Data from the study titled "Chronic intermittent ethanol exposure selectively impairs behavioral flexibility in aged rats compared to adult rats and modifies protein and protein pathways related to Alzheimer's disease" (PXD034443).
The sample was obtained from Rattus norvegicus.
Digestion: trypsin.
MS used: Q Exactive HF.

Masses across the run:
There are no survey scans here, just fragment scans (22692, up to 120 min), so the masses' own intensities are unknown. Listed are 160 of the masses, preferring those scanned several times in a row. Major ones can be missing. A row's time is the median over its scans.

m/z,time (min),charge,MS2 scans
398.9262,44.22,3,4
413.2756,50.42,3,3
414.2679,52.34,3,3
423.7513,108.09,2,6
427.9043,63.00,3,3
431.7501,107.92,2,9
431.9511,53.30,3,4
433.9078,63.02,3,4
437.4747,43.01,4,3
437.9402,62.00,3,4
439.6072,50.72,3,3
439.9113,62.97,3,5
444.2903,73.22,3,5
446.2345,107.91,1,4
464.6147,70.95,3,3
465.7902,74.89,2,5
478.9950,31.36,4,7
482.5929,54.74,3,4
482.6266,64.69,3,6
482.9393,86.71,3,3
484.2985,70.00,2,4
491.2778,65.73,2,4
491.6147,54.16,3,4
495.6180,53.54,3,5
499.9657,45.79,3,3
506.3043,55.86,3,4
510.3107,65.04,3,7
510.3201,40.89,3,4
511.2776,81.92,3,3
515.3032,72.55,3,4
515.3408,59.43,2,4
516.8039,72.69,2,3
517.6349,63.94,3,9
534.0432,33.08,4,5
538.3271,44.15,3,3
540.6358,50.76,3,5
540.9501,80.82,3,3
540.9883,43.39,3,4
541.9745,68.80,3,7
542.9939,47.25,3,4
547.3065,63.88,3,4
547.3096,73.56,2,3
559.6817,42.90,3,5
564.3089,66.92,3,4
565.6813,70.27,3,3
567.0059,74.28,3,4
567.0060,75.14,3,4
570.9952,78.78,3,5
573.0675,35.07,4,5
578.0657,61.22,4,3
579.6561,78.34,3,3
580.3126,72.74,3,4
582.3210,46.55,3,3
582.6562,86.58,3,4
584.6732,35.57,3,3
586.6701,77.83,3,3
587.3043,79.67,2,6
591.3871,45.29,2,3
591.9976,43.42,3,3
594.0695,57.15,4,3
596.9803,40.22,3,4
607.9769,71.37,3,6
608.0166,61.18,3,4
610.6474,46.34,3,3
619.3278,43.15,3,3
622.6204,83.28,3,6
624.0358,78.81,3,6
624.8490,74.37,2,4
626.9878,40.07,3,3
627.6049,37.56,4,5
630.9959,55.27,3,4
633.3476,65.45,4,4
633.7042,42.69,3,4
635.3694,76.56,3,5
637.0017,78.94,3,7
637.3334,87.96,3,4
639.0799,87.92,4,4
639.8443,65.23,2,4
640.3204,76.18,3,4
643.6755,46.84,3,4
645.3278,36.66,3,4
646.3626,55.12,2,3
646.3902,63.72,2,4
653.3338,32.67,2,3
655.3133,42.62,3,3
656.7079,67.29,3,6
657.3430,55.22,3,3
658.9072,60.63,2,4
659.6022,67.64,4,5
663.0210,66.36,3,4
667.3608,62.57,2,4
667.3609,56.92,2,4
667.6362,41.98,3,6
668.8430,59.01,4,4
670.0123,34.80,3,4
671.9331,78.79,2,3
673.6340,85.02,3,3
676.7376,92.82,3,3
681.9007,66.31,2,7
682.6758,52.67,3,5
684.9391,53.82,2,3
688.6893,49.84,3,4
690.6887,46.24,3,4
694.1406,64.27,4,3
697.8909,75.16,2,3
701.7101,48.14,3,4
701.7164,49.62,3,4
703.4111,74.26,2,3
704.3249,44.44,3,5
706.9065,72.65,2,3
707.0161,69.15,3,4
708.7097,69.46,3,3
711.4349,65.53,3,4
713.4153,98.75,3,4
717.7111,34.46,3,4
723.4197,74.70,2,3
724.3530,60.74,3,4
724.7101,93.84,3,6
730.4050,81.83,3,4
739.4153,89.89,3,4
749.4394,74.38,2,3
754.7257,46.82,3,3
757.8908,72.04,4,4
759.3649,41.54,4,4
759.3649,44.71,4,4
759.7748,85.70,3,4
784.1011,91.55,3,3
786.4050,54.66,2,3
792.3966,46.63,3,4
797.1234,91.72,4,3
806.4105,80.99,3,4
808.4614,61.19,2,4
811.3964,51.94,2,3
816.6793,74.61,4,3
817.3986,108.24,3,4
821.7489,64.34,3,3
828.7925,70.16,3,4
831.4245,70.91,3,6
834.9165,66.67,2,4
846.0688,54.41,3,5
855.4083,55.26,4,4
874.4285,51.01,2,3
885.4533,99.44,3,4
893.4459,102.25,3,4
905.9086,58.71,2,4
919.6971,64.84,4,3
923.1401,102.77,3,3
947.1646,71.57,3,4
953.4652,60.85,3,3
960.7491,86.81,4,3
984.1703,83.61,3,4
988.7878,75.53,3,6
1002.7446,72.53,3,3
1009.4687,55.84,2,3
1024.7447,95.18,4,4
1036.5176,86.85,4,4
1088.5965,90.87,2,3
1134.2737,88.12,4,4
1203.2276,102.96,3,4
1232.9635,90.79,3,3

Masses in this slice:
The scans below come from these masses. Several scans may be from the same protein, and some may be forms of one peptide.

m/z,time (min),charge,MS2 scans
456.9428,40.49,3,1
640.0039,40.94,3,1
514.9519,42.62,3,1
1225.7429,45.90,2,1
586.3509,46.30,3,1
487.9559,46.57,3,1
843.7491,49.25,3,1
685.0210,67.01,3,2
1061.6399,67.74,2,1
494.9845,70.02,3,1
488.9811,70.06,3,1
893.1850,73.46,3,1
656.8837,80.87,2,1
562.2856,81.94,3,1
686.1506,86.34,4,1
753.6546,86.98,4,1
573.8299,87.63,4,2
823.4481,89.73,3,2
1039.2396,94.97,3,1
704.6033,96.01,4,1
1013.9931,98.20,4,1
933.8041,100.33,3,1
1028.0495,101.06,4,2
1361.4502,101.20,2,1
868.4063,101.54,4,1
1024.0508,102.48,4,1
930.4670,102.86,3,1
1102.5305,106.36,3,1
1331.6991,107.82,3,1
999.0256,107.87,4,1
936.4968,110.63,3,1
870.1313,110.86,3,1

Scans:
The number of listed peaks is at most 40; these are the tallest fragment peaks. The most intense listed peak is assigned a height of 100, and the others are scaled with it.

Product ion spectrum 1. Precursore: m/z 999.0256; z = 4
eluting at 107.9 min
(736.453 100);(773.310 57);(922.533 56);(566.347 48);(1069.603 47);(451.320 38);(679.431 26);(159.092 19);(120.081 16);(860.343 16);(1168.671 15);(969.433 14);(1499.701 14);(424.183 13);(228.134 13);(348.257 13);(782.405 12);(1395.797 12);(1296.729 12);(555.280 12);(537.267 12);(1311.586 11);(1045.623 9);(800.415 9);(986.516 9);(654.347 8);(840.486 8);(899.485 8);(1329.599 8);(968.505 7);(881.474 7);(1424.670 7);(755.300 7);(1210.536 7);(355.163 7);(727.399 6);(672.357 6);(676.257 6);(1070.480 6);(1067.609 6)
Labelled peaks: 451.320 (y1 +K(tmtpro)) | 566.347 (y2 +D) | 679.431 (y3 +L) | 736.453 (y4 +G) | 922.533 (y5 +W) | 1069.603 (y6 +F) | 1168.671 (y7 +V) | 1296.729 (y8 +Q) | 1395.797 (y9 +V) | 672.357 (b7) | 800.415 (b9 +GA) | 899.485 (b10 +V) | 986.516 (b11 +S) | 355.163 (b4-18) | 555.280 (b6-18) | 654.347 (b7-18) | 782.405 (b9-18) | 881.474 (b10-18) | 968.505 (b11-18) | 228.134 (internal-VQ) | 424.183 (internal-PPGGD) | 120.081 (Imm-F) | 159.092 (Imm-W)
Peptide matches: {"EGSVSIVGAVSPPGGDFSDPVTSATLGIVQVFWGLDK(tmtpro)": "90%"}
Source protein: V-type proton ATPase catalytic subunit A (Atp6v1a, A0A1W2Q641)

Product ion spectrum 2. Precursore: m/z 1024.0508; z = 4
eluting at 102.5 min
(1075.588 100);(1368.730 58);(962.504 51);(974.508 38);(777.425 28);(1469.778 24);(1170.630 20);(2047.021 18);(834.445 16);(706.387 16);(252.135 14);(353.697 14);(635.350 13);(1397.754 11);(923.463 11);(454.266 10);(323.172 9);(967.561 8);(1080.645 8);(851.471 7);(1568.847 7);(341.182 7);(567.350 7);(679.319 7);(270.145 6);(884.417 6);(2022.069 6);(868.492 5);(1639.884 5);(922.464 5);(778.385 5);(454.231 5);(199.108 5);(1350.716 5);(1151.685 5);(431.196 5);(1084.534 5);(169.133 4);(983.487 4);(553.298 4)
Labelled peaks: 679.319 (y6) | 778.385 (y7 +V) | 974.508 (y9 +PV) | 1170.630 (y11 +PV) | 1368.730 (y13 +PT) | 1469.778 (y14 +T) | 1568.847 (y15 +V) | 1639.884 (y16 +A) | 2022.069 (y20) | 635.350 (b3 +(tmtpro)-AMQ) | 706.387 (b4 +A) | 777.425 (b5 +A) | 834.445 (b6 +G) | 962.504 (b7 +Q) | 1075.588 (b8 +I) | 1350.716 (y13-18) | 1397.754 (b12-18) | 199.108 (internal-PT) | 252.135 (internal-PAT-18) | 270.145 (internal-PAT) | 341.182 (internal-PATA) | 431.196 (internal-PTMT) | 454.231 (internal-PDGLA) | 454.266 (internal-PATAL) | 553.298 (internal-PDGLAV) | 567.350 (internal-PATALL)
Peptide matches: {"(tmtpro)-AMQAAGQIPATALLPTMTPDGLAVTPTPVPVVGSQMTR": "90%"}
Source protein: Splicing factor U2AF subunit (U2af2, F2Z3T9)

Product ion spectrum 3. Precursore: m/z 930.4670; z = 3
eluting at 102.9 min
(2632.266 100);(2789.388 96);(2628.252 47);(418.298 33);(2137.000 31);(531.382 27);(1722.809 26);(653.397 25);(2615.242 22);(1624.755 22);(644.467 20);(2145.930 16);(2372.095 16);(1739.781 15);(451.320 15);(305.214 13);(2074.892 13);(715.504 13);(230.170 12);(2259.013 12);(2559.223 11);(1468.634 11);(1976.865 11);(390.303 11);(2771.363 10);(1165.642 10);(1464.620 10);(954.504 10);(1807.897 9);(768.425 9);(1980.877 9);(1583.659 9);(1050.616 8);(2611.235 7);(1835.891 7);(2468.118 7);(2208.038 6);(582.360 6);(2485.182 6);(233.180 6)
Labelled peaks: -
Peptide matches: none found

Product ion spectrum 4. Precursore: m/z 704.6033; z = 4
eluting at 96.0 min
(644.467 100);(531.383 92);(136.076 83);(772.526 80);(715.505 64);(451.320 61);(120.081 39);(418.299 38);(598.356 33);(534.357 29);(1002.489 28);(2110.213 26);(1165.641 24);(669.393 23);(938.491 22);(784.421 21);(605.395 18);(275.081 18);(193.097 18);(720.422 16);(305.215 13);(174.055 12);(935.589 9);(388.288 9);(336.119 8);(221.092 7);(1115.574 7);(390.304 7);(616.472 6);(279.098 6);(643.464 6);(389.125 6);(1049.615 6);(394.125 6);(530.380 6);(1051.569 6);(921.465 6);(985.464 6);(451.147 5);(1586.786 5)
Labelled peaks: 451.320 (y1 +K(tmtpro)) | 598.356 (y2 +M(ox)) | 669.393 (y3 +A) | 784.421 (y4 +D) | 1002.489 (y5 +W(diox)) | 1115.574 (y6 +I) | 418.299 (b1 +(tmtpro)-L) | 531.383 (b2 +L) | 644.467 (b3 +L) | 715.505 (b4 +A) | 772.526 (b5 +G) | 935.589 (b6 +Y) | 1165.641 (b8 +DD) | 1586.786 (b11 +FNC(cam)) | 534.357 (y2-64) | 605.395 (y3-64) | 720.422 (y4-64) | 938.491 (y5-64) | 985.464 (y5-17) | 1051.569 (y6-64) | 390.304 (a1) | 616.472 (a3) | 193.097 (internal-GY-28) | 221.092 (internal-GY) | 275.081 (internal-NC(cam)) | 279.098 (internal-YD) | 336.119 (internal-GYD) | 389.125 (internal-NC(cam)N) | 394.125 (internal-YDD) | 451.147 (internal-GYDD) | 120.081 (Imm-F) | 136.076 (Imm-Y) | 305.215 (whole tag)
Peptide matches: {"(tmtpro)-LLLAGYDDFNC(cam)NIW(diox)DAM(ox)K(tmtpro)": "90%"}
Source protein: Guanine nucleotide-binding protein G(I)/G(S)/G(T) subunit beta-2 (Gnb2, P54313)

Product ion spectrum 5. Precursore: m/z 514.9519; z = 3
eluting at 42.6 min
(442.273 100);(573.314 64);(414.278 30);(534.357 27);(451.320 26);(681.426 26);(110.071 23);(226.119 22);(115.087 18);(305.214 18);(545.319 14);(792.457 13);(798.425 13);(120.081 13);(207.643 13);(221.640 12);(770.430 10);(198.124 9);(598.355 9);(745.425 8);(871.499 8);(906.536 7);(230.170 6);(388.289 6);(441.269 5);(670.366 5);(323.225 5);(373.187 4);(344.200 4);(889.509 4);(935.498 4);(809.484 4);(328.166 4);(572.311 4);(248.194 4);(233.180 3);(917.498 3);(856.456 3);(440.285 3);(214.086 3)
Labelled peaks: 451.320 (y1 +K(tmtpro)) | 598.355 (y2 +M(ox)) | 745.425 (y3 +F) | 442.273 (b1 +(tmtpro)-H) | 221.640 (b1^2+) | 573.314 (b2 +M) | 670.366 (b3 +P) | 798.425 (b4 +Q) | 534.357 (y2-64) | 681.426 (y3-64) | 809.484 (y4-64) | 856.456 (y4-17) | 906.536 (y5-64) | 414.278 (a1) | 545.319 (a2) | 770.430 (a4) | 198.124 (internal-PQ-28) | 226.119 (internal-PQ) | 373.187 (internal-PQF) | 110.071 (Imm-H) | 120.081 (Imm-F) | 305.214 (whole tag)
Peptide matches: {"(tmtpro)-HMPQFM(ox)K(tmtpro)": "99%"}
Source protein: Oligoribonuclease, mitochondrial (Rexo2, Q5U1X1)

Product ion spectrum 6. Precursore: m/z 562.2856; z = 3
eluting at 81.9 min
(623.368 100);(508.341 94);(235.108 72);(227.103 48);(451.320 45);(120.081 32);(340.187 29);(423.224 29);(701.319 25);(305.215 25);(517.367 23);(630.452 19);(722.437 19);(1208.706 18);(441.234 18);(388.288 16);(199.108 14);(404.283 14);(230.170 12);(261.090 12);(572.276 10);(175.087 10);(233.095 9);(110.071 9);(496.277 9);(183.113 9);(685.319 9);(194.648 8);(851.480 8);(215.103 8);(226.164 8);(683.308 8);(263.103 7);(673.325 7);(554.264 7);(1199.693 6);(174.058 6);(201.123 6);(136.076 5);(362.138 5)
Labelled peaks: 451.320 (y1 +K(tmtpro)) | 226.164 (y1^2+) | 508.341 (y2 +G) | 623.368 (y3 +D) | 722.437 (y4 +V) | 851.480 (y5 +E) | 263.103 (b2 +DF) | 685.319 (b6-18) | 235.108 (a2) | 199.108 (internal-PE-28) | 215.103 (internal-VD) | 227.103 (internal-PE) | 233.095 (internal-TM) | 261.090 (internal-ME) | 340.187 (internal-PEL) | 362.138 (internal-TME) | 441.234 (internal-PELT) | 572.276 (internal-PELTM) | 701.319 (internal-PELTME) | 120.081 (Imm-F) | 305.215 (whole tag)
Peptide matches: {"DFPELTMEVDGK(tmtpro)": "99%"}
Source protein: V-type proton ATPase catalytic subunit A (Atp6v1a, A0A1W2Q641)

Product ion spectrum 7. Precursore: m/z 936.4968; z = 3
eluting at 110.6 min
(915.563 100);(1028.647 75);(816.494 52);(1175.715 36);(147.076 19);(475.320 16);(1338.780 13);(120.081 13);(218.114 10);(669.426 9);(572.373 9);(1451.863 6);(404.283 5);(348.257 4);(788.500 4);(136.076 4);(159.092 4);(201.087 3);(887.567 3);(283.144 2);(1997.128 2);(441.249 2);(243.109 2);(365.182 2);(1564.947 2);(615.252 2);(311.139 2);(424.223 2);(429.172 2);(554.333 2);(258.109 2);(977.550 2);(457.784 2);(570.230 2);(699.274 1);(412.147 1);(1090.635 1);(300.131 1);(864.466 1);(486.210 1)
Labelled peaks: 147.076 (y1 +Q) | 218.114 (y2 +A) | 365.182 (y3 +F) | 404.283 (b1 +(tmtpro)-V) | 475.320 (b2 +A) | 572.373 (b3 +P) | 669.426 (b4 +P) | 816.494 (b5 +F) | 915.563 (b6 +V) | 1028.647 (b7 +L) | 1175.715 (b8 +F) | 1338.780 (b9 +Y) | 1451.863 (b10 +L) | 1564.947 (b11 +I) | 201.087 (y2-17) | 1997.128 (b14-18) | 788.500 (a5) | 887.567 (a6) | 243.109 (internal-NQ) | 258.109 (internal-QE) | 283.144 (internal-FY-28) | 300.131 (internal-GNQ) | 311.139 (internal-FY) | 424.223 (internal-LFY) | 429.172 (internal-GNQE) | 441.249 (internal-PPFV) | 486.210 (internal-WGNQ) | 554.333 (internal-PPFVL) | 120.081 (Imm-F) | 136.076 (Imm-Y) | 159.092 (Imm-W)
Peptide matches: {"(tmtpro)-VAPPFVLFYLIYTWGNQEFAQ": "99%"}
Source protein: Cytochrome b-c1 complex subunit 8 (Uqcrq, Q7TQ16)

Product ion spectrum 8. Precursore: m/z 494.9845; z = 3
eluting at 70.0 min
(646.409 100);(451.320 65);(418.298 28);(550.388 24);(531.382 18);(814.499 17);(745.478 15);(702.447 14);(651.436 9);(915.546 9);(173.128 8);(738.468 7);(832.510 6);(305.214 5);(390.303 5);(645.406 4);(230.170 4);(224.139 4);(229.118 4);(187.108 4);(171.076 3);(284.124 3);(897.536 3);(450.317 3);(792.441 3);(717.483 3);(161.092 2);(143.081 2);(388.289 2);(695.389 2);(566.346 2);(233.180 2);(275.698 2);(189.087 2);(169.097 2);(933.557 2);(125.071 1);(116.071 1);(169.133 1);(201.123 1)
Labelled peaks: 451.320 (y1 +K(tmtpro)) | 550.388 (y2 +V) | 275.698 (y2^2+) | 651.436 (y3 +T) | 738.468 (y4 +S) | 418.298 (b1 +(tmtpro)-I) | 531.382 (b2 +I) | 646.409 (b3 +D) | 745.478 (b4 +V) | 832.510 (b5 +S) | 933.557 (b6 +T) | 814.499 (b5-18) | 915.546 (b6-18) | 390.303 (a1) | 717.483 (a4) | 161.092 (internal-ST-28) | 169.097 (internal-VS-18) | 171.076 (internal-ST-18) | 173.128 (internal-TV-28) | 187.108 (internal-VS) | 189.087 (internal-ST) | 201.123 (internal-TV) | 229.118 (internal-ID) | 305.214 (whole tag)
Peptide matches: {"(tmtpro)-IIDVSTVK(tmtpro)": "99%"}
Source protein: Oligoribonuclease, mitochondrial (Rexo2, Q5U1X1)

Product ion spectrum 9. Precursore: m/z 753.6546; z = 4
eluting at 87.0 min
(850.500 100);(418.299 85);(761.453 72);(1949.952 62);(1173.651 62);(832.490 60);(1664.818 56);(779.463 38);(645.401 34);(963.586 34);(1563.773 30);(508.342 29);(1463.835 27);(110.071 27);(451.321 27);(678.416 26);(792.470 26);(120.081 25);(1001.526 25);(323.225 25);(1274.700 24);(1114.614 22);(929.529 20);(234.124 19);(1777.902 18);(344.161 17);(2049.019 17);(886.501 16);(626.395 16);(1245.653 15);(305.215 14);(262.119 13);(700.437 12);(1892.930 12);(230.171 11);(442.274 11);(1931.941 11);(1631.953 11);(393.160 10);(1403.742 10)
Labelled peaks: 451.321 (y1 +K(tmtpro)) | 508.342 (y2 +G) | 645.401 (y3 +H) | 792.470 (y4 +F) | 929.529 (y5 +H) | 1173.651 (y7 +PF) | 1274.700 (y8 +T) | 1403.742 (y9 +E) | 1563.773 (y10 +C(cam)) | 1664.818 (y11 +T) | 1777.902 (y12 +I) | 1892.930 (y13 +D) | 1949.952 (y14 +G) | 2049.019 (y15 +V) | 418.299 (b1 +(tmtpro)-I) | 678.416 (b3 +PY) | 779.463 (b4 +T) | 850.500 (b5 +A) | 963.586 (b6 +L) | 1931.941 (y14-18) | 761.453 (b4-18) | 832.490 (b5-18) | 110.071 (Imm-H) | 120.081 (Imm-F) | 305.215 (whole tag)
Peptide matches: {"(tmtpro)-IPYTALVGDITC(cam)ETPFHFHGK(tmtpro)": "99%"}
Source protein: SLIT and NTRK-like family, member 3 (Slitrk3, D4A062)

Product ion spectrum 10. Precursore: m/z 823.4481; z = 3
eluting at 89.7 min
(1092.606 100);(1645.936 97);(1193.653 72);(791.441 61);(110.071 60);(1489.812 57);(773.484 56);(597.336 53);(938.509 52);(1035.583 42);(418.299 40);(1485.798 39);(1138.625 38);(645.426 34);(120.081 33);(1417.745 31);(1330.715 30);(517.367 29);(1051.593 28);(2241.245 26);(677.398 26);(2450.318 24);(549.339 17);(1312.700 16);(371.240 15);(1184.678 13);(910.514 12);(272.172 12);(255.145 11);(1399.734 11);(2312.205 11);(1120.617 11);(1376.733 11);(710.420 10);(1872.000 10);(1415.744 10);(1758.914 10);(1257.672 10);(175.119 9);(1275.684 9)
Labelled peaks: 175.119 (y1 +R) | 272.172 (y2 +P) | 371.240 (y3 +V) | 597.336 (y5 +PE) | 710.420 (y6 +I) | 1035.583 (y9 +PDL) | 1092.606 (y10 +G) | 1193.653 (y11 +T) | 1330.715 (y12 +H) | 1417.745 (y13 +S) | 418.299 (b1 +(tmtpro)-L) | 549.339 (b2 +M) | 677.398 (b3 +Q) | 791.441 (b4 +N) | 938.509 (b5 +F) | 1051.593 (b6 +L) | 1138.625 (b7 +S) | 1275.684 (b8 +H) | 1376.733 (b9 +T) | 1758.914 (b13) | 1872.000 (b14 +I) | 255.145 (y2-17) | 1312.700 (y12-18) | 1399.734 (y13-18) | 1120.617 (b7-18) | 1257.672 (b8-18) | 1415.744 (b10-18) | 910.514 (a5) | 110.071 (Imm-H) | 120.081 (Imm-F)
Peptide matches: {"(tmtpro)-LMQNFLSHTGPDLIPEVPR": "99%"}
Source protein: G protein-coupled receptor kinase 6 (Grk6, P97711)

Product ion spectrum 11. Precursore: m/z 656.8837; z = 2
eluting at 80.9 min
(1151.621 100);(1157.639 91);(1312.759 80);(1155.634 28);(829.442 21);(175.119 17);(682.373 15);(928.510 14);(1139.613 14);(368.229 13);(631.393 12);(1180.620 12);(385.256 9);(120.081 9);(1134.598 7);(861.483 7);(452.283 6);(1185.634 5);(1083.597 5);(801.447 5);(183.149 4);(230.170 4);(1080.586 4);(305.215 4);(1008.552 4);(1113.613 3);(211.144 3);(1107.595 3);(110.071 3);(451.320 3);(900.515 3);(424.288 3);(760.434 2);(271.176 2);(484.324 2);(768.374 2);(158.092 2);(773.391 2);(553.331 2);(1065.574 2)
Labelled peaks: 175.119 (y1 +R) | 385.256 (y3 +PL) | 484.324 (y4 +V) | 631.393 (y5 +F) | 760.434 (y6 +E) | 861.483 (y7 +T) | 452.283 (b1 +(tmtpro)-F) | 553.331 (b2 +T) | 682.373 (b3 +E) | 829.442 (b4 +F) | 928.510 (b5 +V) | 158.092 (y1-17) | 271.176 (y2-17) | 368.229 (y3-17) | 424.288 (a1) | 801.447 (a4) | 900.515 (a5) | 1312.759 (precursor) | 120.081 (Imm-F) | 305.215 (whole tag)
Peptide matches: {"(tmtpro)-FTEFVPLR": "99%"}
Source protein: V-type proton ATPase catalytic subunit A (Atp6v1a, A0A1W2Q641)

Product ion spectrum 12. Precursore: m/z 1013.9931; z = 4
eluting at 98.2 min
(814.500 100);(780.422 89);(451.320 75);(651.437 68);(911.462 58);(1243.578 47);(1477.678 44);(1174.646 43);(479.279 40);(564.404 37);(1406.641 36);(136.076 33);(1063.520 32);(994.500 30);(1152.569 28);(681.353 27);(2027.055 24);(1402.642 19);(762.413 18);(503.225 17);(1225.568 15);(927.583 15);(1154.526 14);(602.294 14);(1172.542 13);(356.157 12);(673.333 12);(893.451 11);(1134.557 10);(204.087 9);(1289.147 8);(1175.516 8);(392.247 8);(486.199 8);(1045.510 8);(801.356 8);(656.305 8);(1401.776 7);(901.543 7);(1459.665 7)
Labelled peaks: 451.320 (y1 +K(tmtpro)) | 564.404 (y2 +L) | 651.437 (y3 +S) | 814.500 (y4 +Y) | 927.583 (y5 +I) | 1174.646 (y7 +C(cam)S) | 1401.776 (y9 +NI) | 392.247 (b1 +(tmtpro)-S) | 479.279 (b2 +S) | 681.353 (b3 +W(ox)) | 780.422 (b4 +V) | 911.462 (b5 +M) | 1172.542 (b7 +TC(cam)) | 1243.578 (b8 +A) | 1406.641 (b9 +Y) | 1477.678 (b10 +A) | 762.413 (b4-18) | 893.451 (b5-18) | 994.500 (b6-18) | 1154.526 (b7-18) | 1225.568 (b8-18) | 1459.665 (b10-18) | 356.157 (internal-PSGN) | 503.225 (internal-PSGNF) | 602.294 (internal-PSGNFV) | 136.076 (Imm-Y)
Peptide matches: {"(tmtpro)-SSW(ox)VMTC(cam)AYAPSGNFVAC(cam)GGLDNIC(cam)SIYSLK(tmtpro)": "95%"}
Source protein: Guanine nucleotide-binding protein G(I)/G(S)/G(T) subunit beta-2 (Gnb2, P54313)

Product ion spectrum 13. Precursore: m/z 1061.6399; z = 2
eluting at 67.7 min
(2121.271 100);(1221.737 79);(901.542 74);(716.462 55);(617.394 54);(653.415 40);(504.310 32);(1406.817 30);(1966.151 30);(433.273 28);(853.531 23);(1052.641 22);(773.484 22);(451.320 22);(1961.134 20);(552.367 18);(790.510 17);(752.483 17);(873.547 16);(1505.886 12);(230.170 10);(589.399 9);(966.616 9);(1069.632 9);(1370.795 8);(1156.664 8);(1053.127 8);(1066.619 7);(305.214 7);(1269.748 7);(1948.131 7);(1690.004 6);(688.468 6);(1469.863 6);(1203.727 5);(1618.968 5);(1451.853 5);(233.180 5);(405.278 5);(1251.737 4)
Labelled peaks: 451.320 (y1 +K(tmtpro)) | 552.367 (y2 +T) | 653.415 (y3 +T) | 752.483 (y4 +V) | 853.531 (y5 +T) | 966.616 (y6 +L) | 1221.737 (y9 +PAS) | 1406.817 (y11 +GQ) | 1505.886 (y12 +V) | 1618.968 (y13 +L) | 1690.004 (y14 +A) | 433.273 (b1 +(tmtpro)-Q) | 504.310 (b2 +A) | 617.394 (b3 +L) | 716.462 (b4 +V) | 773.484 (b5 +G) | 901.542 (b6 +Q) | 1069.632 (b8 +PA) | 1156.664 (b9 +S) | 1269.748 (b10 +L) | 1370.795 (b11 +T) | 1469.863 (b12 +V) | 1203.727 (y9-18) | 1251.737 (b10-18) | 1451.853 (b12-18) | 405.278 (a1) | 589.399 (a3) | 688.468 (a4) | 873.547 (a6) | 1052.641 (precursor-18^2+) | 1053.127 (precursor-17^2+) | 305.214 (whole tag)
Peptide matches: {"(tmtpro)-QALVGQPASLTVTTK(tmtpro)": "99%"}
Source protein: Tripartite motif-containing protein 3 (Trim3, O70277)

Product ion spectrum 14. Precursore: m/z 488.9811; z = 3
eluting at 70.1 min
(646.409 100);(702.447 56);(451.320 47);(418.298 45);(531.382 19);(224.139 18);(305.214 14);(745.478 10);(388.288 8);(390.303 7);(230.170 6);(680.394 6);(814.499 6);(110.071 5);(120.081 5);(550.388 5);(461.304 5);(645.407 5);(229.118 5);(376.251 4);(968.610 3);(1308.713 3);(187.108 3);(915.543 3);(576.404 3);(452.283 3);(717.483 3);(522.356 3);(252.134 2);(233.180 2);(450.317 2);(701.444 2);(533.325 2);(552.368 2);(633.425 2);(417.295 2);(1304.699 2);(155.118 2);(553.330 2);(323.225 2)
Relative to scan 8, this peptide measures about 18.01 Da lighter. Shared peaks include that scan's b1, b2, b3, b4, y1 and y2. Shifted by that mass: that scan's b6 to 915.543, y3 to 633.425.
Labelled peaks: 451.320 (y1 +K(tmtpro)) | 550.388 (y2 +V) | 633.425 (y3 +T(-h2o)) | 418.298 (b1 +(tmtpro)-I) | 531.382 (b2 +I) | 646.409 (b3 +D) | 745.478 (b4 +V) | 915.543 (b6 +ST(-h2o)) | 702.447 (y4-18) | 814.499 (b5-18) | 390.303 (a1) | 717.483 (a4) | 187.108 (internal-VS) | 229.118 (internal-ID) | 305.214 (whole tag)
Peptide matches: {"(tmtpro)-IIDVST(-h2o)VK(tmtpro)": "70%", "(tmtpro)-IIDVS(-h2o)TVK(tmtpro)": "20%"}
Source protein: Oligoribonuclease, mitochondrial (Rexo2, Q5U1X1)

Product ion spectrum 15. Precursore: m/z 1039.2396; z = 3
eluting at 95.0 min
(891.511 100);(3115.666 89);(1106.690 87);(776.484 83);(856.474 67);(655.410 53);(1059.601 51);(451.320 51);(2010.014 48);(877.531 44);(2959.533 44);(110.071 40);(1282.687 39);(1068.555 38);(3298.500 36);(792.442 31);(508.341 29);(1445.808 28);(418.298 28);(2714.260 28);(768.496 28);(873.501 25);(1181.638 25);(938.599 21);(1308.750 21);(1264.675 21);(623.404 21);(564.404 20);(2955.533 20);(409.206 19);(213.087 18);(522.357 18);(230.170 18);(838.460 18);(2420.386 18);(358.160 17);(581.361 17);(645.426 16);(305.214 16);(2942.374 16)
Labelled peaks: 451.320 (y1 +K(tmtpro)) | 508.341 (y2 +G) | 655.410 (y3 +F) | 768.496 (y4 +I) | 938.599 (y6 +GL) | 1106.690 (y8 +PA) | 1308.750 (y10 +SD) | 1445.808 (y11 +H) | 418.298 (b1 +(tmtpro)-L) | 581.361 (b2 +Y) | 856.474 (b5 +SST) | 1068.555 (b7 +PD) | 1181.638 (b8 +L) | 1282.687 (b9 +T) | 2010.014 (b15) | 838.460 (b5-18) | 1264.675 (b9-18) | 213.087 (internal-PD) | 110.071 (Imm-H) | 305.214 (whole tag)
Peptide matches: {"(tmtpro)-LYSSTPDLTIQFHSDPAGLIFGK(tmtpro)": "99%"}
Source protein: Seizure 6-like protein (Sez6l, D4AD89)

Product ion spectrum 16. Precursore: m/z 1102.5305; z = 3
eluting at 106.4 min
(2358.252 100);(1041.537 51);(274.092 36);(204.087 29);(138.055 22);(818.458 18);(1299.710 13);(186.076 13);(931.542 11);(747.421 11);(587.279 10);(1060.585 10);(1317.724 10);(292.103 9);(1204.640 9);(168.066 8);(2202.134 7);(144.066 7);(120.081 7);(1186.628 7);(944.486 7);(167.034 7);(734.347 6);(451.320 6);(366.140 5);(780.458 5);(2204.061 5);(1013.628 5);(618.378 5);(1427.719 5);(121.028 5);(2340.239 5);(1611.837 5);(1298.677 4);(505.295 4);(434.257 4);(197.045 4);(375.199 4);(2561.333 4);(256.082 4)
Labelled peaks: 375.199 (y3 +EAR) | 587.279 (y5 +PD) | 734.347 (y6 +F) | 944.486 (y8 +PL) | 1041.537 (y9 +P) | 1298.677 (y12 +GSL) | 1427.719 (y13 +E) | 1611.837 (y15 +AL) | 434.257 (b1 +(tmtpro)-E) | 505.295 (b2 +A) | 618.378 (b3 +L) | 747.421 (b4 +E) | 818.458 (b5 +A) | 931.542 (b6 +L) | 1060.585 (b7 +E) | 1204.640 (b9 +GS) | 1317.724 (b10 +L) | 1186.628 (b9-18) | 1299.710 (b10-18) | 138.055 (oxonium HexNAc fragment) | 144.066 (oxonium HexNAc fragment) | 168.066 (oxonium HexNAc-2H2O) | 186.076 (oxonium HexNAc-H2O) | 204.087 (oxonium HexNAc) | 274.092 (oxonium NeuAc-H2O) | 292.103 (oxonium NeuAc) | 366.140 (oxonium HexHexNAc) | 2358.252 (Y0) | 2561.333 (Y1) | 120.081 (Imm-F)
Peptide matches: {"(tmtpro)-EALEALEGS(O-HexNAc1Hex1NeuAc2)LPPLFPDEAR": "90%"}
Source protein: Seizure 6-like protein (Sez6l, D4AD89)

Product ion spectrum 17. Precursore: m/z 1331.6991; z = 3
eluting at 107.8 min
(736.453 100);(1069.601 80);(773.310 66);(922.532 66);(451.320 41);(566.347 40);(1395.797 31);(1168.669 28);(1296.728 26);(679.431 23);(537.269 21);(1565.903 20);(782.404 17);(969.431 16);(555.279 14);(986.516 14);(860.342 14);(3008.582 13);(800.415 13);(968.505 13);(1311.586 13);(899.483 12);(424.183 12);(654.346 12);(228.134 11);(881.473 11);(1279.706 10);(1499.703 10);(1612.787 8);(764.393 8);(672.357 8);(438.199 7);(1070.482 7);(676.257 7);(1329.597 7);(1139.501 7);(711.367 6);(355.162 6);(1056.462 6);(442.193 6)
Same neutral mass as scan 1, at another charge and at about the same time. Recurring here: that scan's y2, y3, y4, y5, y6, y7, y8 and y9.
Labelled peaks: 451.320 (y1 +K(tmtpro)) | 566.347 (y2 +D) | 679.431 (y3 +L) | 736.453 (y4 +G) | 922.532 (y5 +W) | 1069.601 (y6 +F) | 1168.669 (y7 +V) | 1296.728 (y8 +Q) | 1395.797 (y9 +V) | 1565.903 (y11 +GI) | 672.357 (b7) | 800.415 (b9 +GA) | 899.483 (b10 +V) | 986.516 (b11 +S) | 1279.706 (y8-17) | 355.162 (b4-18) | 442.193 (b5-18) | 555.279 (b6-18) | 654.346 (b7-18) | 711.367 (b8-18) | 782.404 (b9-18) | 881.473 (b10-18) | 968.505 (b11-18) | 228.134 (internal-VQ) | 424.183 (internal-PPGGD)
Peptide matches: {"EGSVSIVGAVSPPGGDFSDPVTSATLGIVQVFWGLDK(tmtpro)": "90%"}
Source protein: V-type proton ATPase catalytic subunit A (Atp6v1a, A0A1W2Q641)

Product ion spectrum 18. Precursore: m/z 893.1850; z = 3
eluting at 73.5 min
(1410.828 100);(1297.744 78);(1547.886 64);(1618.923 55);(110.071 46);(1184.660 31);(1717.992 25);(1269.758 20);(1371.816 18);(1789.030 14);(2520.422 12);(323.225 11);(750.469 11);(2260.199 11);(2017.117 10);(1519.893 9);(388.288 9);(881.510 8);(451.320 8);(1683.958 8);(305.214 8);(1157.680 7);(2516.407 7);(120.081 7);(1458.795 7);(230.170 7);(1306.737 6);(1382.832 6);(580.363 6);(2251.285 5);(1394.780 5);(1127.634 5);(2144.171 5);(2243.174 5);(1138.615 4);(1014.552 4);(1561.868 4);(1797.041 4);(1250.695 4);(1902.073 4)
Labelled peaks: 451.320 (y1 +K(tmtpro)) | 580.363 (y2 +E) | 750.469 (y4 +GL) | 881.510 (y5 +M) | 1306.737 (y9) | 1157.680 (b4) | 1371.816 (b6 +LT) | 1683.958 (b9 +PSQ) | 1797.041 (b10 +L) | 305.214 (whole tag)
Peptide matches: {"(tmtpro)-YK(tmtpro)EQLTPSQLMGLEK(tmtpro)": "90%"}
Source protein: Transcription factor A, mitochondrial (Tfam, Q91ZW1)

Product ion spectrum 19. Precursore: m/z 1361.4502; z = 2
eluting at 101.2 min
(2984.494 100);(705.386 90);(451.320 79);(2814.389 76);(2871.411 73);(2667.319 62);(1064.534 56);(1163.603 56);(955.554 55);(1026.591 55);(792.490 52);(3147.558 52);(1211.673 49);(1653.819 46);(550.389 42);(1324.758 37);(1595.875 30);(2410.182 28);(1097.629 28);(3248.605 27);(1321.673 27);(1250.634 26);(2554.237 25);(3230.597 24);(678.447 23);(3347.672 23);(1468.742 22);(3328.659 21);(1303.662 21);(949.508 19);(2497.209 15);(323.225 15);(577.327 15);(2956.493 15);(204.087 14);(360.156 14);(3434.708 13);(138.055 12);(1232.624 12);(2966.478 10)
Labelled peaks: -
Peptide matches: none found

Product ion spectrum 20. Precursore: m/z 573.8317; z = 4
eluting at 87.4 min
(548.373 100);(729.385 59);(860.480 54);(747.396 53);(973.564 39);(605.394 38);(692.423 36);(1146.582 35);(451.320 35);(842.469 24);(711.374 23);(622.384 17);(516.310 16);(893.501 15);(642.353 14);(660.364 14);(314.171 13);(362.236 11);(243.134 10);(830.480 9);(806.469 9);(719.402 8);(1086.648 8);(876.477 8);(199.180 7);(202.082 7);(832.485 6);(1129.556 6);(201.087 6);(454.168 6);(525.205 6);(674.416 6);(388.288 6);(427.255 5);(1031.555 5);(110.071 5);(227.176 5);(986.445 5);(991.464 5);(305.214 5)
Labelled peaks: 451.320 (y1 +K(tmtpro)) | 548.373 (y2 +P) | 605.394 (y3 +G) | 692.423 (y4 +S) | 806.469 (y5 +N) | 893.501 (y6 +S) | 362.236 (b1 +(tmtpro)-G) | 516.310 (b3 +PG) | 660.364 (b5 +GS) | 747.396 (b6 +S) | 860.480 (b7 +L) | 973.564 (b8 +L) | 1086.648 (b9 +I) | 674.416 (y4-18) | 876.477 (y6-17) | 642.353 (b5-18) | 729.385 (b6-18) | 842.469 (b7-18) | 719.402 (a6) | 832.485 (a7) | 199.180 (internal-LL-28) | 201.087 (internal-EA) | 202.082 (internal-SN) | 227.176 (internal-LL) | 243.134 (internal-IE) | 314.171 (internal-IEA) | 427.255 (internal-LIEA) | 305.214 (whole tag)
Peptide matches: {"(tmtpro)-GPGGSSLLIEALSNSGPK(tmtpro)": "99%"}
Source protein: Translational activator of cytochrome c oxidase 1 (Taco1, B2RYT9)

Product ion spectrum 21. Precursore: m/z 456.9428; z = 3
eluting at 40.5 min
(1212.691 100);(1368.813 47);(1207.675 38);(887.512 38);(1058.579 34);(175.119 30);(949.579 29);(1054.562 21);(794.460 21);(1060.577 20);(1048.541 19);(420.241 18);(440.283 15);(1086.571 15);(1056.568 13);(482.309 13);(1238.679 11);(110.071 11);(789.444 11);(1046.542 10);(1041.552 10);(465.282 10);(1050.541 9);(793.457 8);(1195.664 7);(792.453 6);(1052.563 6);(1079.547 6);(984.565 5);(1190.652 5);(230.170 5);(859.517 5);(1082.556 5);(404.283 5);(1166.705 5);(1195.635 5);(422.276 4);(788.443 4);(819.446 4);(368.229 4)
Labelled peaks: -
Peptide matches: none found

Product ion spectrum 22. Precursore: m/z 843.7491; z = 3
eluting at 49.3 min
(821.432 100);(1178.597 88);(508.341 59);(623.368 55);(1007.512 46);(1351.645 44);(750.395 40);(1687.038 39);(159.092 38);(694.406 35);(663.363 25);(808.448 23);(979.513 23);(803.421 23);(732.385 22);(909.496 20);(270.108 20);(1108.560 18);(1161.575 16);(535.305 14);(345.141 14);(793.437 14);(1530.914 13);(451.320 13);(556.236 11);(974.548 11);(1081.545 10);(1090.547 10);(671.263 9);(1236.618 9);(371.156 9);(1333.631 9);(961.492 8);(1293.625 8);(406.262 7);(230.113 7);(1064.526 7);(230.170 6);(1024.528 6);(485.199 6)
Labelled peaks: 451.320 (y1 +K(tmtpro)) | 508.341 (y2 +G) | 623.368 (y3 +N(deam)) | 694.406 (y4 +A) | 808.448 (y5 +N) | 909.496 (y6 +T) | 1024.528 (y7 +D) | 1081.545 (y8 +G) | 1178.597 (y9 +P) | 1293.625 (y10 +D) | 406.262 (b1 +(tmtpro)-T) | 535.305 (b2 +E) | 663.363 (b3 +Q) | 750.395 (b4 +S) | 821.432 (b5 +A) | 1007.512 (b6 +W) | 1108.560 (b7 +T) | 1236.618 (b8 +Q) | 1351.645 (b9 +D) | 1064.526 (y8-17) | 1161.575 (y9-17) | 732.385 (b4-18) | 803.421 (b5-18) | 1090.547 (b7-18) | 1333.631 (b9-18) | 793.437 (a5) | 979.513 (a6) | 230.113 (internal-TQ) | 270.108 (internal-DPG) | 345.141 (internal-EQS) | 371.156 (internal-PGDT) | 485.199 (internal-PGDTN) | 556.236 (internal-PGDTNA) | 159.092 (Imm-W)
Peptide matches: {"(tmtpro)-TEQSAWTQDPGDTNAN(deam)GK(tmtpro)": "99%"}
Source protein: Protein LYRIC (Mtdh, Q9Z1W6)

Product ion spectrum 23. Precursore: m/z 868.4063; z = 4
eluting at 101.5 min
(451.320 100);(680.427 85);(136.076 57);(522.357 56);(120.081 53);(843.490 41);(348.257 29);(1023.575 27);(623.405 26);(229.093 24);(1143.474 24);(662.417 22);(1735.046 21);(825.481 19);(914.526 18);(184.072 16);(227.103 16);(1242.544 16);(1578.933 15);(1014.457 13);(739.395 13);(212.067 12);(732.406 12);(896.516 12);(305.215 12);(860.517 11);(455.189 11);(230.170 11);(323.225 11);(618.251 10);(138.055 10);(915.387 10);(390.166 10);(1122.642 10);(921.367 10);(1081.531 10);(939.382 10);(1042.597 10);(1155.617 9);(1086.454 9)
Labelled peaks: 451.320 (y1 +K(tmtpro)) | 522.357 (y2 +A) | 623.405 (y3 +T) | 680.427 (y4 +G) | 843.490 (y5 +Y) | 914.526 (y6 +A) | 229.093 (b2 +NN) | 455.189 (b4 +PE) | 618.251 (b5 +Y) | 939.382 (b8 +SSF) | 1086.454 (b9 +F) | 1143.474 (b10 +G) | 1242.544 (b11 +V) | 662.417 (y4-18) | 825.481 (y5-18) | 896.516 (y6-18) | 212.067 (b2-17) | 921.367 (b8-18) | 227.103 (internal-PE) | 390.166 (internal-PEY) | 120.081 (Imm-F) | 136.076 (Imm-Y) | 305.215 (whole tag)
Peptide matches: {"NNPEYSSFFGVMGASSAMVFSAM(ox)GAAYGTAK(tmtpro)": "30%", "NNPEYSSFFGVMGASSAM(ox)VFSAMGAAYGTAK(tmtpro)": "30%", "NNPEYSSFFGVM(ox)GASSAMVFSAMGAAYGTAK(tmtpro)": "25%"}
Source protein: V-type proton ATPase 16 kDa proteolipid subunit c (Atp6v0c, P63081)

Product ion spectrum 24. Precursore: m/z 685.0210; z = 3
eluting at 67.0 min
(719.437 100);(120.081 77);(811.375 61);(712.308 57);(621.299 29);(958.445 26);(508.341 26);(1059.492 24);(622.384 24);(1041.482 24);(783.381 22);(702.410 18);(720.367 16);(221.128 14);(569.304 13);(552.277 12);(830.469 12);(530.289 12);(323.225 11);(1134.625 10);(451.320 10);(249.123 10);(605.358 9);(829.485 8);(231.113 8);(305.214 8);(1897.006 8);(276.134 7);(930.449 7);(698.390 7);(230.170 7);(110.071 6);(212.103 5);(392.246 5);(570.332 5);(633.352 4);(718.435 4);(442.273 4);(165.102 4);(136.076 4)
Labelled peaks: 451.320 (y1 +K(tmtpro)) | 508.341 (y2 +G) | 622.384 (y3 +N) | 719.437 (y4 +P) | 392.246 (b1 +(tmtpro)-S) | 552.277 (b2 +C(cam)) | 712.308 (b3 +C(cam)) | 811.375 (b4 +V) | 958.445 (b5 +F) | 1059.492 (b6 +T) | 605.358 (y3-17) | 702.410 (y4-17) | 830.469 (y5-17) | 1041.482 (b6-18) | 783.381 (a4) | 930.449 (a5) | 212.103 (internal-PN) | 221.128 (internal-FT-28) | 231.113 (internal-FT-18) | 249.123 (internal-FT) | 276.134 (internal-FQ) | 120.081 (Imm-F) | 305.214 (whole tag)
Peptide matches: {"(tmtpro)-SC(cam)C(cam)VFTFQPNGK(tmtpro)": "99%"}
Source protein: Tripartite motif-containing protein 3 (Trim3, O70277)

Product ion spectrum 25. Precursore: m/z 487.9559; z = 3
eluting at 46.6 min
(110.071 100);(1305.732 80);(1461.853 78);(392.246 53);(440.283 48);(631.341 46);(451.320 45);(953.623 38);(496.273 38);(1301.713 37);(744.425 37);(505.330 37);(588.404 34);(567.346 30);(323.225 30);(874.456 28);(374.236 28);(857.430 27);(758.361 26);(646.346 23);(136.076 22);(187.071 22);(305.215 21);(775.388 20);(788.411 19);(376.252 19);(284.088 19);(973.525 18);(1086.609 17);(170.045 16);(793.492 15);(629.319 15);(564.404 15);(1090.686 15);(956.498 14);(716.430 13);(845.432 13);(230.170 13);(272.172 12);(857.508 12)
Labelled peaks: 272.172 (y2 +PR) | 646.346 (y5 +MSR) | 775.388 (y6 +E) | 874.456 (y7 +V) | 973.525 (y8 +V) | 1086.609 (y9 +L) | 376.252 (b1 +(tmtpro)-A) | 588.404 (b3 +LV) | 629.319 (y5-17) | 758.361 (y6-17) | 857.430 (y7-17) | 956.498 (y8-17) | 1461.853 (precursor) | 305.215 (whole tag)
Peptide matches: {"(tmtpro)-ALVVEMSRPR": "99%"}
Source protein: RNA-binding protein 14 (Rbm14, M0R9Q1)

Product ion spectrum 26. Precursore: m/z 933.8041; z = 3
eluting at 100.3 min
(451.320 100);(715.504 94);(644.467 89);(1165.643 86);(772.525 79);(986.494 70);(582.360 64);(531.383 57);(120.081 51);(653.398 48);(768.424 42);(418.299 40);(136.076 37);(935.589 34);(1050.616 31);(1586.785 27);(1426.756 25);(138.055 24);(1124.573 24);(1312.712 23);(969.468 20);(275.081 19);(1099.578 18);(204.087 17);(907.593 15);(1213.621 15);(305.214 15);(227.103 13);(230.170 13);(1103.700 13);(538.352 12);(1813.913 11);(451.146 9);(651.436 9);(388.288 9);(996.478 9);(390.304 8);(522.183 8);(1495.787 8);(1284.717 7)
Compared with scan 4, this peptide measures about 15.99 Da lighter. Shared peaks include that scan's b2, b3, b4, b5, b6, b8, b11 and y1. Shifted by that mass: that scan's y2 to 582.360, y3 to 653.398, y4 to 768.424, y5 to 986.494, y6 to 1099.578.
Labelled peaks: 451.320 (y1 +K(tmtpro)) | 582.360 (y2 +M) | 653.398 (y3 +A) | 768.424 (y4 +D) | 986.494 (y5 +W(diox)) | 1099.578 (y6 +I) | 1213.621 (y7 +N) | 418.299 (b1 +(tmtpro)-L) | 531.383 (b2 +L) | 644.467 (b3 +L) | 715.504 (b4 +A) | 772.525 (b5 +G) | 935.589 (b6 +Y) | 1050.616 (b7 +D) | 1165.643 (b8 +D) | 1312.712 (b9 +F) | 1426.756 (b10 +N) | 1586.785 (b11 +C(cam)) | 1813.913 (b13 +NI) | 969.468 (y5-17) | 390.304 (a1) | 907.593 (a6) | 1284.717 (a9) | 275.081 (internal-NC(cam)) | 451.146 (internal-GYDD) | 120.081 (Imm-F) | 136.076 (Imm-Y) | 305.214 (whole tag)
Peptide matches: {"(tmtpro)-LLLAGYDDFNC(cam)NIW(diox)DAMK(tmtpro)": "90%"}
Source protein: Guanine nucleotide-binding protein G(I)/G(S)/G(T) subunit beta-2 (Gnb2, P54313)

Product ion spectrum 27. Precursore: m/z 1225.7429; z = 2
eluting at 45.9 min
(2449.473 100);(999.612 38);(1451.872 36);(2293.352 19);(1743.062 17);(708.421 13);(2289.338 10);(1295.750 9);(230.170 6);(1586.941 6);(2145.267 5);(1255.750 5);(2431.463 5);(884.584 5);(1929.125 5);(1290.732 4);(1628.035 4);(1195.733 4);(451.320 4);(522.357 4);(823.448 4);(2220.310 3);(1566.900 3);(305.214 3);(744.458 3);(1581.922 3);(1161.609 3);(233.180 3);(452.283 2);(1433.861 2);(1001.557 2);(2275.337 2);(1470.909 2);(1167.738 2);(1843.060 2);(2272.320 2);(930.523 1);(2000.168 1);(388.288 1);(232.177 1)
Labelled peaks: 451.320 (y1 +K(tmtpro)) | 522.357 (y2 +A) | 708.421 (y4 +GE) | 823.448 (y5 +D) | 1255.750 (y6 +K(tmtpro)) | 1451.872 (y8 +PV) | 1566.900 (y9 +D) | 452.283 (b1 +(tmtpro)-F) | 884.584 (b2 +K(tmtpro)) | 999.612 (b3 +D) | 1195.733 (b5 +PV) | 1628.035 (b6 +K(tmtpro)) | 1743.062 (b7 +D) | 1929.125 (b9 +GE) | 2000.168 (b10 +A) | 1433.861 (y8-18) | 1167.738 (a5) | 744.458 (internal-K(tmtpro)DPV) | 930.523 (internal-PVK(tmtpro)DGE) | 305.214 (whole tag)
Peptide matches: {"(tmtpro)-FK(tmtpro)DPVK(tmtpro)DGEAK(tmtpro)": "99%"}
Source protein: V-type proton ATPase catalytic subunit A (Atp6v1a, A0A1W2Q641)

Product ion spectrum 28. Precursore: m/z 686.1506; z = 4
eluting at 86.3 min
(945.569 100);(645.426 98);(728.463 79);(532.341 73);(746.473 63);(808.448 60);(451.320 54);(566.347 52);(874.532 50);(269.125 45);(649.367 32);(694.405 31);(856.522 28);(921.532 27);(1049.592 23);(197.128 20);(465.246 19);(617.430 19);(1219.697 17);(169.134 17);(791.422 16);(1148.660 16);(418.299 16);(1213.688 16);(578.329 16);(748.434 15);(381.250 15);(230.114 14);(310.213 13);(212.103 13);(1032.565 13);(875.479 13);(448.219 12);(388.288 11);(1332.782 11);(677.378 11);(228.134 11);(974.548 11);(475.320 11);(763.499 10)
Labelled peaks: 451.320 (y1 +K(tmtpro)) | 566.347 (y2 +D) | 694.405 (y3 +Q) | 808.448 (y4 +N) | 921.532 (y5 +I) | 1049.592 (y6 +Q) | 1148.660 (y7 +V) | 1219.697 (y8 +A) | 1332.782 (y9 +L) | 418.299 (b1 +(tmtpro)-L) | 475.320 (b2 +G) | 532.341 (b3 +G) | 645.426 (b4 +L) | 746.473 (b5 +T) | 874.532 (b6 +Q) | 945.569 (b7 +A) | 1213.688 (b10 +PGN) | 677.378 (y3-17) | 791.422 (y4-17) | 1032.565 (y6-17) | 728.463 (b5-18) | 856.522 (b6-18) | 617.430 (a4) | 169.134 (internal-PV-28) | 197.128 (internal-PV) | 212.103 (internal-NP) | 228.134 (internal-VQ) | 230.114 (internal-TQ) | 269.125 (internal-PGN) | 310.213 (internal-PVL) | 381.250 (internal-PVLA) | 465.246 (internal-PGNPV) | 578.329 (internal-PGNPVL)
Peptide matches: {"(tmtpro)-LGGLTQAPGNPVLAVQINQDK(tmtpro)": "99%"}
Source protein: Splicing factor U2AF subunit (U2af2, F2Z3T9)

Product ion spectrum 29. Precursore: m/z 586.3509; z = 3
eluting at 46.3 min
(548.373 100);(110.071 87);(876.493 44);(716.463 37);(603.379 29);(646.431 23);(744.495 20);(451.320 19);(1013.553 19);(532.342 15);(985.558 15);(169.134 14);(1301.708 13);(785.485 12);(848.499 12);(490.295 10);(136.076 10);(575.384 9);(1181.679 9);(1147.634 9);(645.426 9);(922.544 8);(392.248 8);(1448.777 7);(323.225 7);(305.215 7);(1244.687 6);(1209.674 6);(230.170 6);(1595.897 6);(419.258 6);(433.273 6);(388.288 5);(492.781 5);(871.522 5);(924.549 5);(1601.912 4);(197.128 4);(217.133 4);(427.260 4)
Labelled peaks: 451.320 (y1 +K(tmtpro)) | 548.373 (y2 +P) | 744.495 (y4 +PV) | 433.273 (b1 +(tmtpro)-Q) | 490.295 (b2 +G) | 603.379 (b3 +I) | 716.463 (b4 +L) | 876.493 (b5 +C(cam)) | 1013.553 (b6 +H) | 1209.674 (b8 +PV) | 575.384 (a3) | 848.499 (a5) | 985.558 (a6) | 1181.679 (a8) | 169.134 (internal-PV-28) | 197.128 (internal-PV) | 110.071 (Imm-H) | 305.215 (whole tag)
Peptide matches: {"(tmtpro)-QGILC(cam)HPVPK(tmtpro)": "99%"}
Source protein: Methyl-CpG binding domain protein 1 (Cfap53, F1M6S6)

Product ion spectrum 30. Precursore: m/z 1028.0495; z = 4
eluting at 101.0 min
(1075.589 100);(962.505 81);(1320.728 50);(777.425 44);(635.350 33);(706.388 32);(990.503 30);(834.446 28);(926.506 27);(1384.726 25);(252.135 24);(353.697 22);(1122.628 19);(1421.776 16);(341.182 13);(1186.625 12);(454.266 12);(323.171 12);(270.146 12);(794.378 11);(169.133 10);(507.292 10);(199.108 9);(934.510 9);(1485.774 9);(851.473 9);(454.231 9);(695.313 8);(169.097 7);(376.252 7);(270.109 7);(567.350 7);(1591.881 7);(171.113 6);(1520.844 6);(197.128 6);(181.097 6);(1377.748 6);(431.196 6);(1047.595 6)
Compared with scan 2, this peptide measures about 15.99 Da heavier. Recurring here: scan 2's b3, b4, b5, b6, b7 and b8. Moved by the same mass: scan 2's y6 to 695.313, y7 to 794.378, y9 to 990.503, y11 to 1186.625, y13 to 1384.726.
Labelled peaks: 695.313 (y6) | 794.378 (y7 +V) | 990.503 (y9 +PV) | 1186.625 (y11 +PV) | 1384.726 (y13 +PT) | 1485.774 (y14 +T) | 376.252 (b1 +(tmtpro)-A) | 507.292 (b2 +M) | 635.350 (b3 +Q) | 706.388 (b4 +A) | 777.425 (b5 +A) | 834.446 (b6 +G) | 962.505 (b7 +Q) | 1075.589 (b8 +I) | 926.506 (y9-64) | 1122.628 (y11-64) | 1320.728 (y13-64) | 1421.776 (y14-64) | 1520.844 (y15-64) | 1591.881 (y16-64) | 934.510 (a7) | 1047.595 (a8) | 169.097 (internal-PA) | 169.133 (internal-PV-28) | 171.113 (internal-GL) | 181.097 (internal-PT-18) | 197.128 (internal-PV) | 199.108 (internal-PT) | 252.135 (internal-PAT-18) | 270.109 (internal-PDG) | 270.146 (internal-PAT) | 341.182 (internal-PATA) | 431.196 (internal-PTMT) | 454.231 (internal-PDGLA) | 454.266 (internal-PATAL) | 567.350 (internal-PATALL)
Peptide matches: {"(tmtpro)-AMQAAGQIPATALLPTMTPDGLAVTPTPVPVVGSQM(ox)TR": "90%"}
Source protein: Splicing factor U2AF subunit (U2af2, F2Z3T9)

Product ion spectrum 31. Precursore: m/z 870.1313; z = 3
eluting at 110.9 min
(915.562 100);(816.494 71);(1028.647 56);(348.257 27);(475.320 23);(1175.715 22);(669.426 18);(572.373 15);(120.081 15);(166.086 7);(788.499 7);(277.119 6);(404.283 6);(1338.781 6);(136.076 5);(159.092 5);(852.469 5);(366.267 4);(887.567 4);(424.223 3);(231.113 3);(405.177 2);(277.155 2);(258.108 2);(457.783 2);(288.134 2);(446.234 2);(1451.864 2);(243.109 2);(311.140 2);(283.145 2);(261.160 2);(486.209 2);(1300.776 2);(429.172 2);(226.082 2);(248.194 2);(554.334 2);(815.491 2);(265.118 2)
Against scan 7, this peptide measures about 199.10 Da lighter. The peaks in common include that scan's b3, b4, b5, b6, b7, b8, b9 and b10. Shifted by that mass: that scan's y3 to 166.086 (y1 here).
Labelled peaks: 166.086 (y1 +F) | 404.283 (b1 +(tmtpro)-V) | 475.320 (b2 +A) | 572.373 (b3 +P) | 669.426 (b4 +P) | 816.494 (b5 +F) | 915.562 (b6 +V) | 1028.647 (b7 +L) | 1175.715 (b8 +F) | 1338.781 (b9 +Y) | 1451.864 (b10 +L) | 277.119 (y2-18) | 405.177 (y3-18) | 788.499 (a5) | 887.567 (a6) | 243.109 (internal-NQ) | 258.108 (internal-QE) | 261.160 (internal-LF) | 265.118 (internal-YT) | 277.155 (internal-YL) | 283.145 (internal-FY-28) | 288.134 (internal-TW) | 311.140 (internal-FY) | 424.223 (internal-LFY) | 429.172 (internal-GNQE) | 486.209 (internal-WGNQ) | 554.334 (internal-PPFVL) | 120.081 (Imm-F) | 136.076 (Imm-Y) | 159.092 (Imm-W)
Peptide matches: {"(tmtpro)-VAPPFVLFYLIYTWGNQEF": "99%"}
Source protein: Cytochrome b-c1 complex subunit 8 (Uqcrq, Q7TQ16)

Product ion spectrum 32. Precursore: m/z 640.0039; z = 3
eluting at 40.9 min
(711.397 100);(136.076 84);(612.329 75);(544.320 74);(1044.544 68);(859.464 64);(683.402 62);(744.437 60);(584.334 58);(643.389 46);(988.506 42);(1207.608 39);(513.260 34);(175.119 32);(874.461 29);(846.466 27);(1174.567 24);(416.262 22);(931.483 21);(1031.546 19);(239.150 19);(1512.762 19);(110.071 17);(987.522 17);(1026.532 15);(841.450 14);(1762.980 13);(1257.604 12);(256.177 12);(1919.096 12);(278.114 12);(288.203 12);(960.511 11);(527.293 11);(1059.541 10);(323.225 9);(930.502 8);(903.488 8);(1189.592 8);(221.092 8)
Labelled peaks: 175.119 (y1 +R) | 288.203 (y2 +I) | 416.262 (y3 +Q) | 544.320 (y4 +Q) | 643.389 (y5 +V) | 744.437 (y6 +T) | 859.464 (y7 +D) | 930.502 (y8 +A) | 987.522 (y9 +G) | 1044.544 (y10 +G) | 1207.608 (y11 +Y) | 256.177 (b2 +VR) | 513.260 (b4 +PC(cam)) | 612.329 (b5 +V) | 711.397 (b6 +V) | 874.461 (b7 +Y) | 931.483 (b8 +G) | 988.506 (b9 +G) | 1059.541 (b10 +A) | 1174.567 (b11 +D) | 527.293 (y4-17) | 841.450 (y7-18) | 1026.532 (y10-18) | 1189.592 (y11-18) | 239.150 (b2-17) | 1257.604 (b12-18) | 584.334 (a5) | 683.402 (a6) | 846.466 (a7) | 903.488 (a8) | 960.511 (a9) | 1031.546 (a10) | 221.092 (internal-YG) | 278.114 (internal-YGG) | 136.076 (Imm-Y)
Peptide matches: {"VRPC(cam)VVYGGADTVQQIR": "99%"}
Source protein: RNA helicase (Ddx3y, A0A8I6A7A4)

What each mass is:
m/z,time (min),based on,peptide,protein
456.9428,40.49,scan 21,unassigned,-
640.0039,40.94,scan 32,VRPC(cam)VVYGGADTVQQIR,Ddx3y
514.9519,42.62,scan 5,(tmtpro)-HMPQFM(ox)K(tmtpro),Rexo2
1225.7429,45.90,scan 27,(tmtpro)-FK(tmtpro)DPVK(tmtpro)DGEAK(tmtpro),Atp6v1a
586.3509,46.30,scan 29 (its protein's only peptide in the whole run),(tmtpro)-QGILC(cam)HPVPK(tmtpro),Cfap53 (rests on one peptide)
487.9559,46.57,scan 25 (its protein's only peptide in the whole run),(tmtpro)-ALVVEMSRPR,Rbm14 (rests on one peptide)
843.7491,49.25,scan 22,(tmtpro)-TEQSAWTQDPGDTNAN(deam)GK(tmtpro),Mtdh
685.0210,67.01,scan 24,(tmtpro)-SC(cam)C(cam)VFTFQPNGK(tmtpro),Trim3
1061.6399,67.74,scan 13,(tmtpro)-QALVGQPASLTVTTK(tmtpro),Trim3
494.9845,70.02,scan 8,(tmtpro)-IIDVSTVK(tmtpro),Rexo2
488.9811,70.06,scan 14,(tmtpro)-IIDVST(-h2o)VK(tmtpro) (site uncertain),Rexo2
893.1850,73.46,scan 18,(tmtpro)-YK(tmtpro)EQLTPSQLMGLEK(tmtpro),Tfam
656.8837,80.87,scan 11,(tmtpro)-FTEFVPLR,Atp6v1a
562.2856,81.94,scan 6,DFPELTMEVDGK(tmtpro),Atp6v1a
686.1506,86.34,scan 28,(tmtpro)-LGGLTQAPGNPVLAVQINQDK(tmtpro),U2af2
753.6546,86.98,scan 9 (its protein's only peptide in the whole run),(tmtpro)-IPYTALVGDITC(cam)ETPFHFHGK(tmtpro),Slitrk3 (rests on one peptide)
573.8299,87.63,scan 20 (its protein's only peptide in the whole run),(tmtpro)-GPGGSSLLIEALSNSGPK(tmtpro),Taco1 (rests on one peptide)
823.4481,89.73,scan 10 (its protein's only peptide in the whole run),(tmtpro)-LMQNFLSHTGPDLIPEVPR,Grk6 (rests on one peptide)
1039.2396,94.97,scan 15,(tmtpro)-LYSSTPDLTIQFHSDPAGLIFGK(tmtpro),Sez6l
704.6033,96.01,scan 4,(tmtpro)-LLLAGYDDFNC(cam)NIW(diox)DAM(ox)K(tmtpro),Gnb2
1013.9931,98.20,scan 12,(tmtpro)-SSW(ox)VMTC(cam)AYAPSGNFVAC(cam)GGLDNIC(cam)SIYSLK(tmtpro),Gnb2
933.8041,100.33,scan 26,(tmtpro)-LLLAGYDDFNC(cam)NIW(diox)DAMK(tmtpro),Gnb2
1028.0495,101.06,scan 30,(tmtpro)-AMQAAGQIPATALLPTMTPDGLAVTPTPVPVVGSQM(ox)TR,U2af2
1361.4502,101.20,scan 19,unassigned,-
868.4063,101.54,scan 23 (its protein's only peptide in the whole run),NNPEYSSFFGVMGASSAMVFSAM(ox)GAAYGTAK(tmtpro) (site uncertain),Atp6v0c (rests on one peptide)
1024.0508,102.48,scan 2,(tmtpro)-AMQAAGQIPATALLPTMTPDGLAVTPTPVPVVGSQMTR,U2af2
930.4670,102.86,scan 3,unassigned,-
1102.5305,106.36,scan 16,(tmtpro)-EALEALEGS(O-HexNAc1Hex1NeuAc2)LPPLFPDEAR,Sez6l
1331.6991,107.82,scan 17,EGSVSIVGAVSPPGGDFSDPVTSATLGIVQVFWGLDK(tmtpro),Atp6v1a
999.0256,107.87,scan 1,EGSVSIVGAVSPPGGDFSDPVTSATLGIVQVFWGLDK(tmtpro),Atp6v1a
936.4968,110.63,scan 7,(tmtpro)-VAPPFVLFYLIYTWGNQEFAQ,Uqcrq
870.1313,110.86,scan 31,(tmtpro)-VAPPFVLFYLIYTWGNQEF,Uqcrq

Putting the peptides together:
- Scans 1, 6, 11, 17 and 27: 4 peptides of V-type proton ATPase catalytic subunit A (Atp6v1a, A0A1W2Q641). These scans cover residues 336-347, 447-483, 515-522 and 632-642 of its 663 residues.
- Scans 2, 28 and 30: 2 peptides of Splicing factor U2AF subunit (U2af2, F2Z3T9). These scans cover residues 109-146 and 175-195 of its 475 residues.
- Scans 4, 12 and 26: 2 peptides of Guanine nucleotide-binding protein G(I)/G(S)/G(T) subunit beta-2 (Gnb2, P54313). These scans cover residues 97-127 and 284-301 of its 340 residues.
- Scans 5, 8 and 14: 2 peptides of Oligoribonuclease, mitochondrial (Rexo2, Q5U1X1). These scans cover residues 154-160 and 166-173 of its 237 residues.
- Scans 7 and 31: 2 peptides of Cytochrome b-c1 complex subunit 8 (Uqcrq, Q7TQ16). These scans cover residues 49-69 of its 82 residues.
- Scans 13 and 24: 2 peptides of Tripartite motif-containing protein 3 (Trim3, O70277). These scans cover residues 334-348 and 596-607 of its 744 residues.
- Scans 15 and 16: 2 peptides of Seizure 6-like protein (Sez6l, D4AD89). These scans cover residues 73-91 and 646-668 of its 964 residues.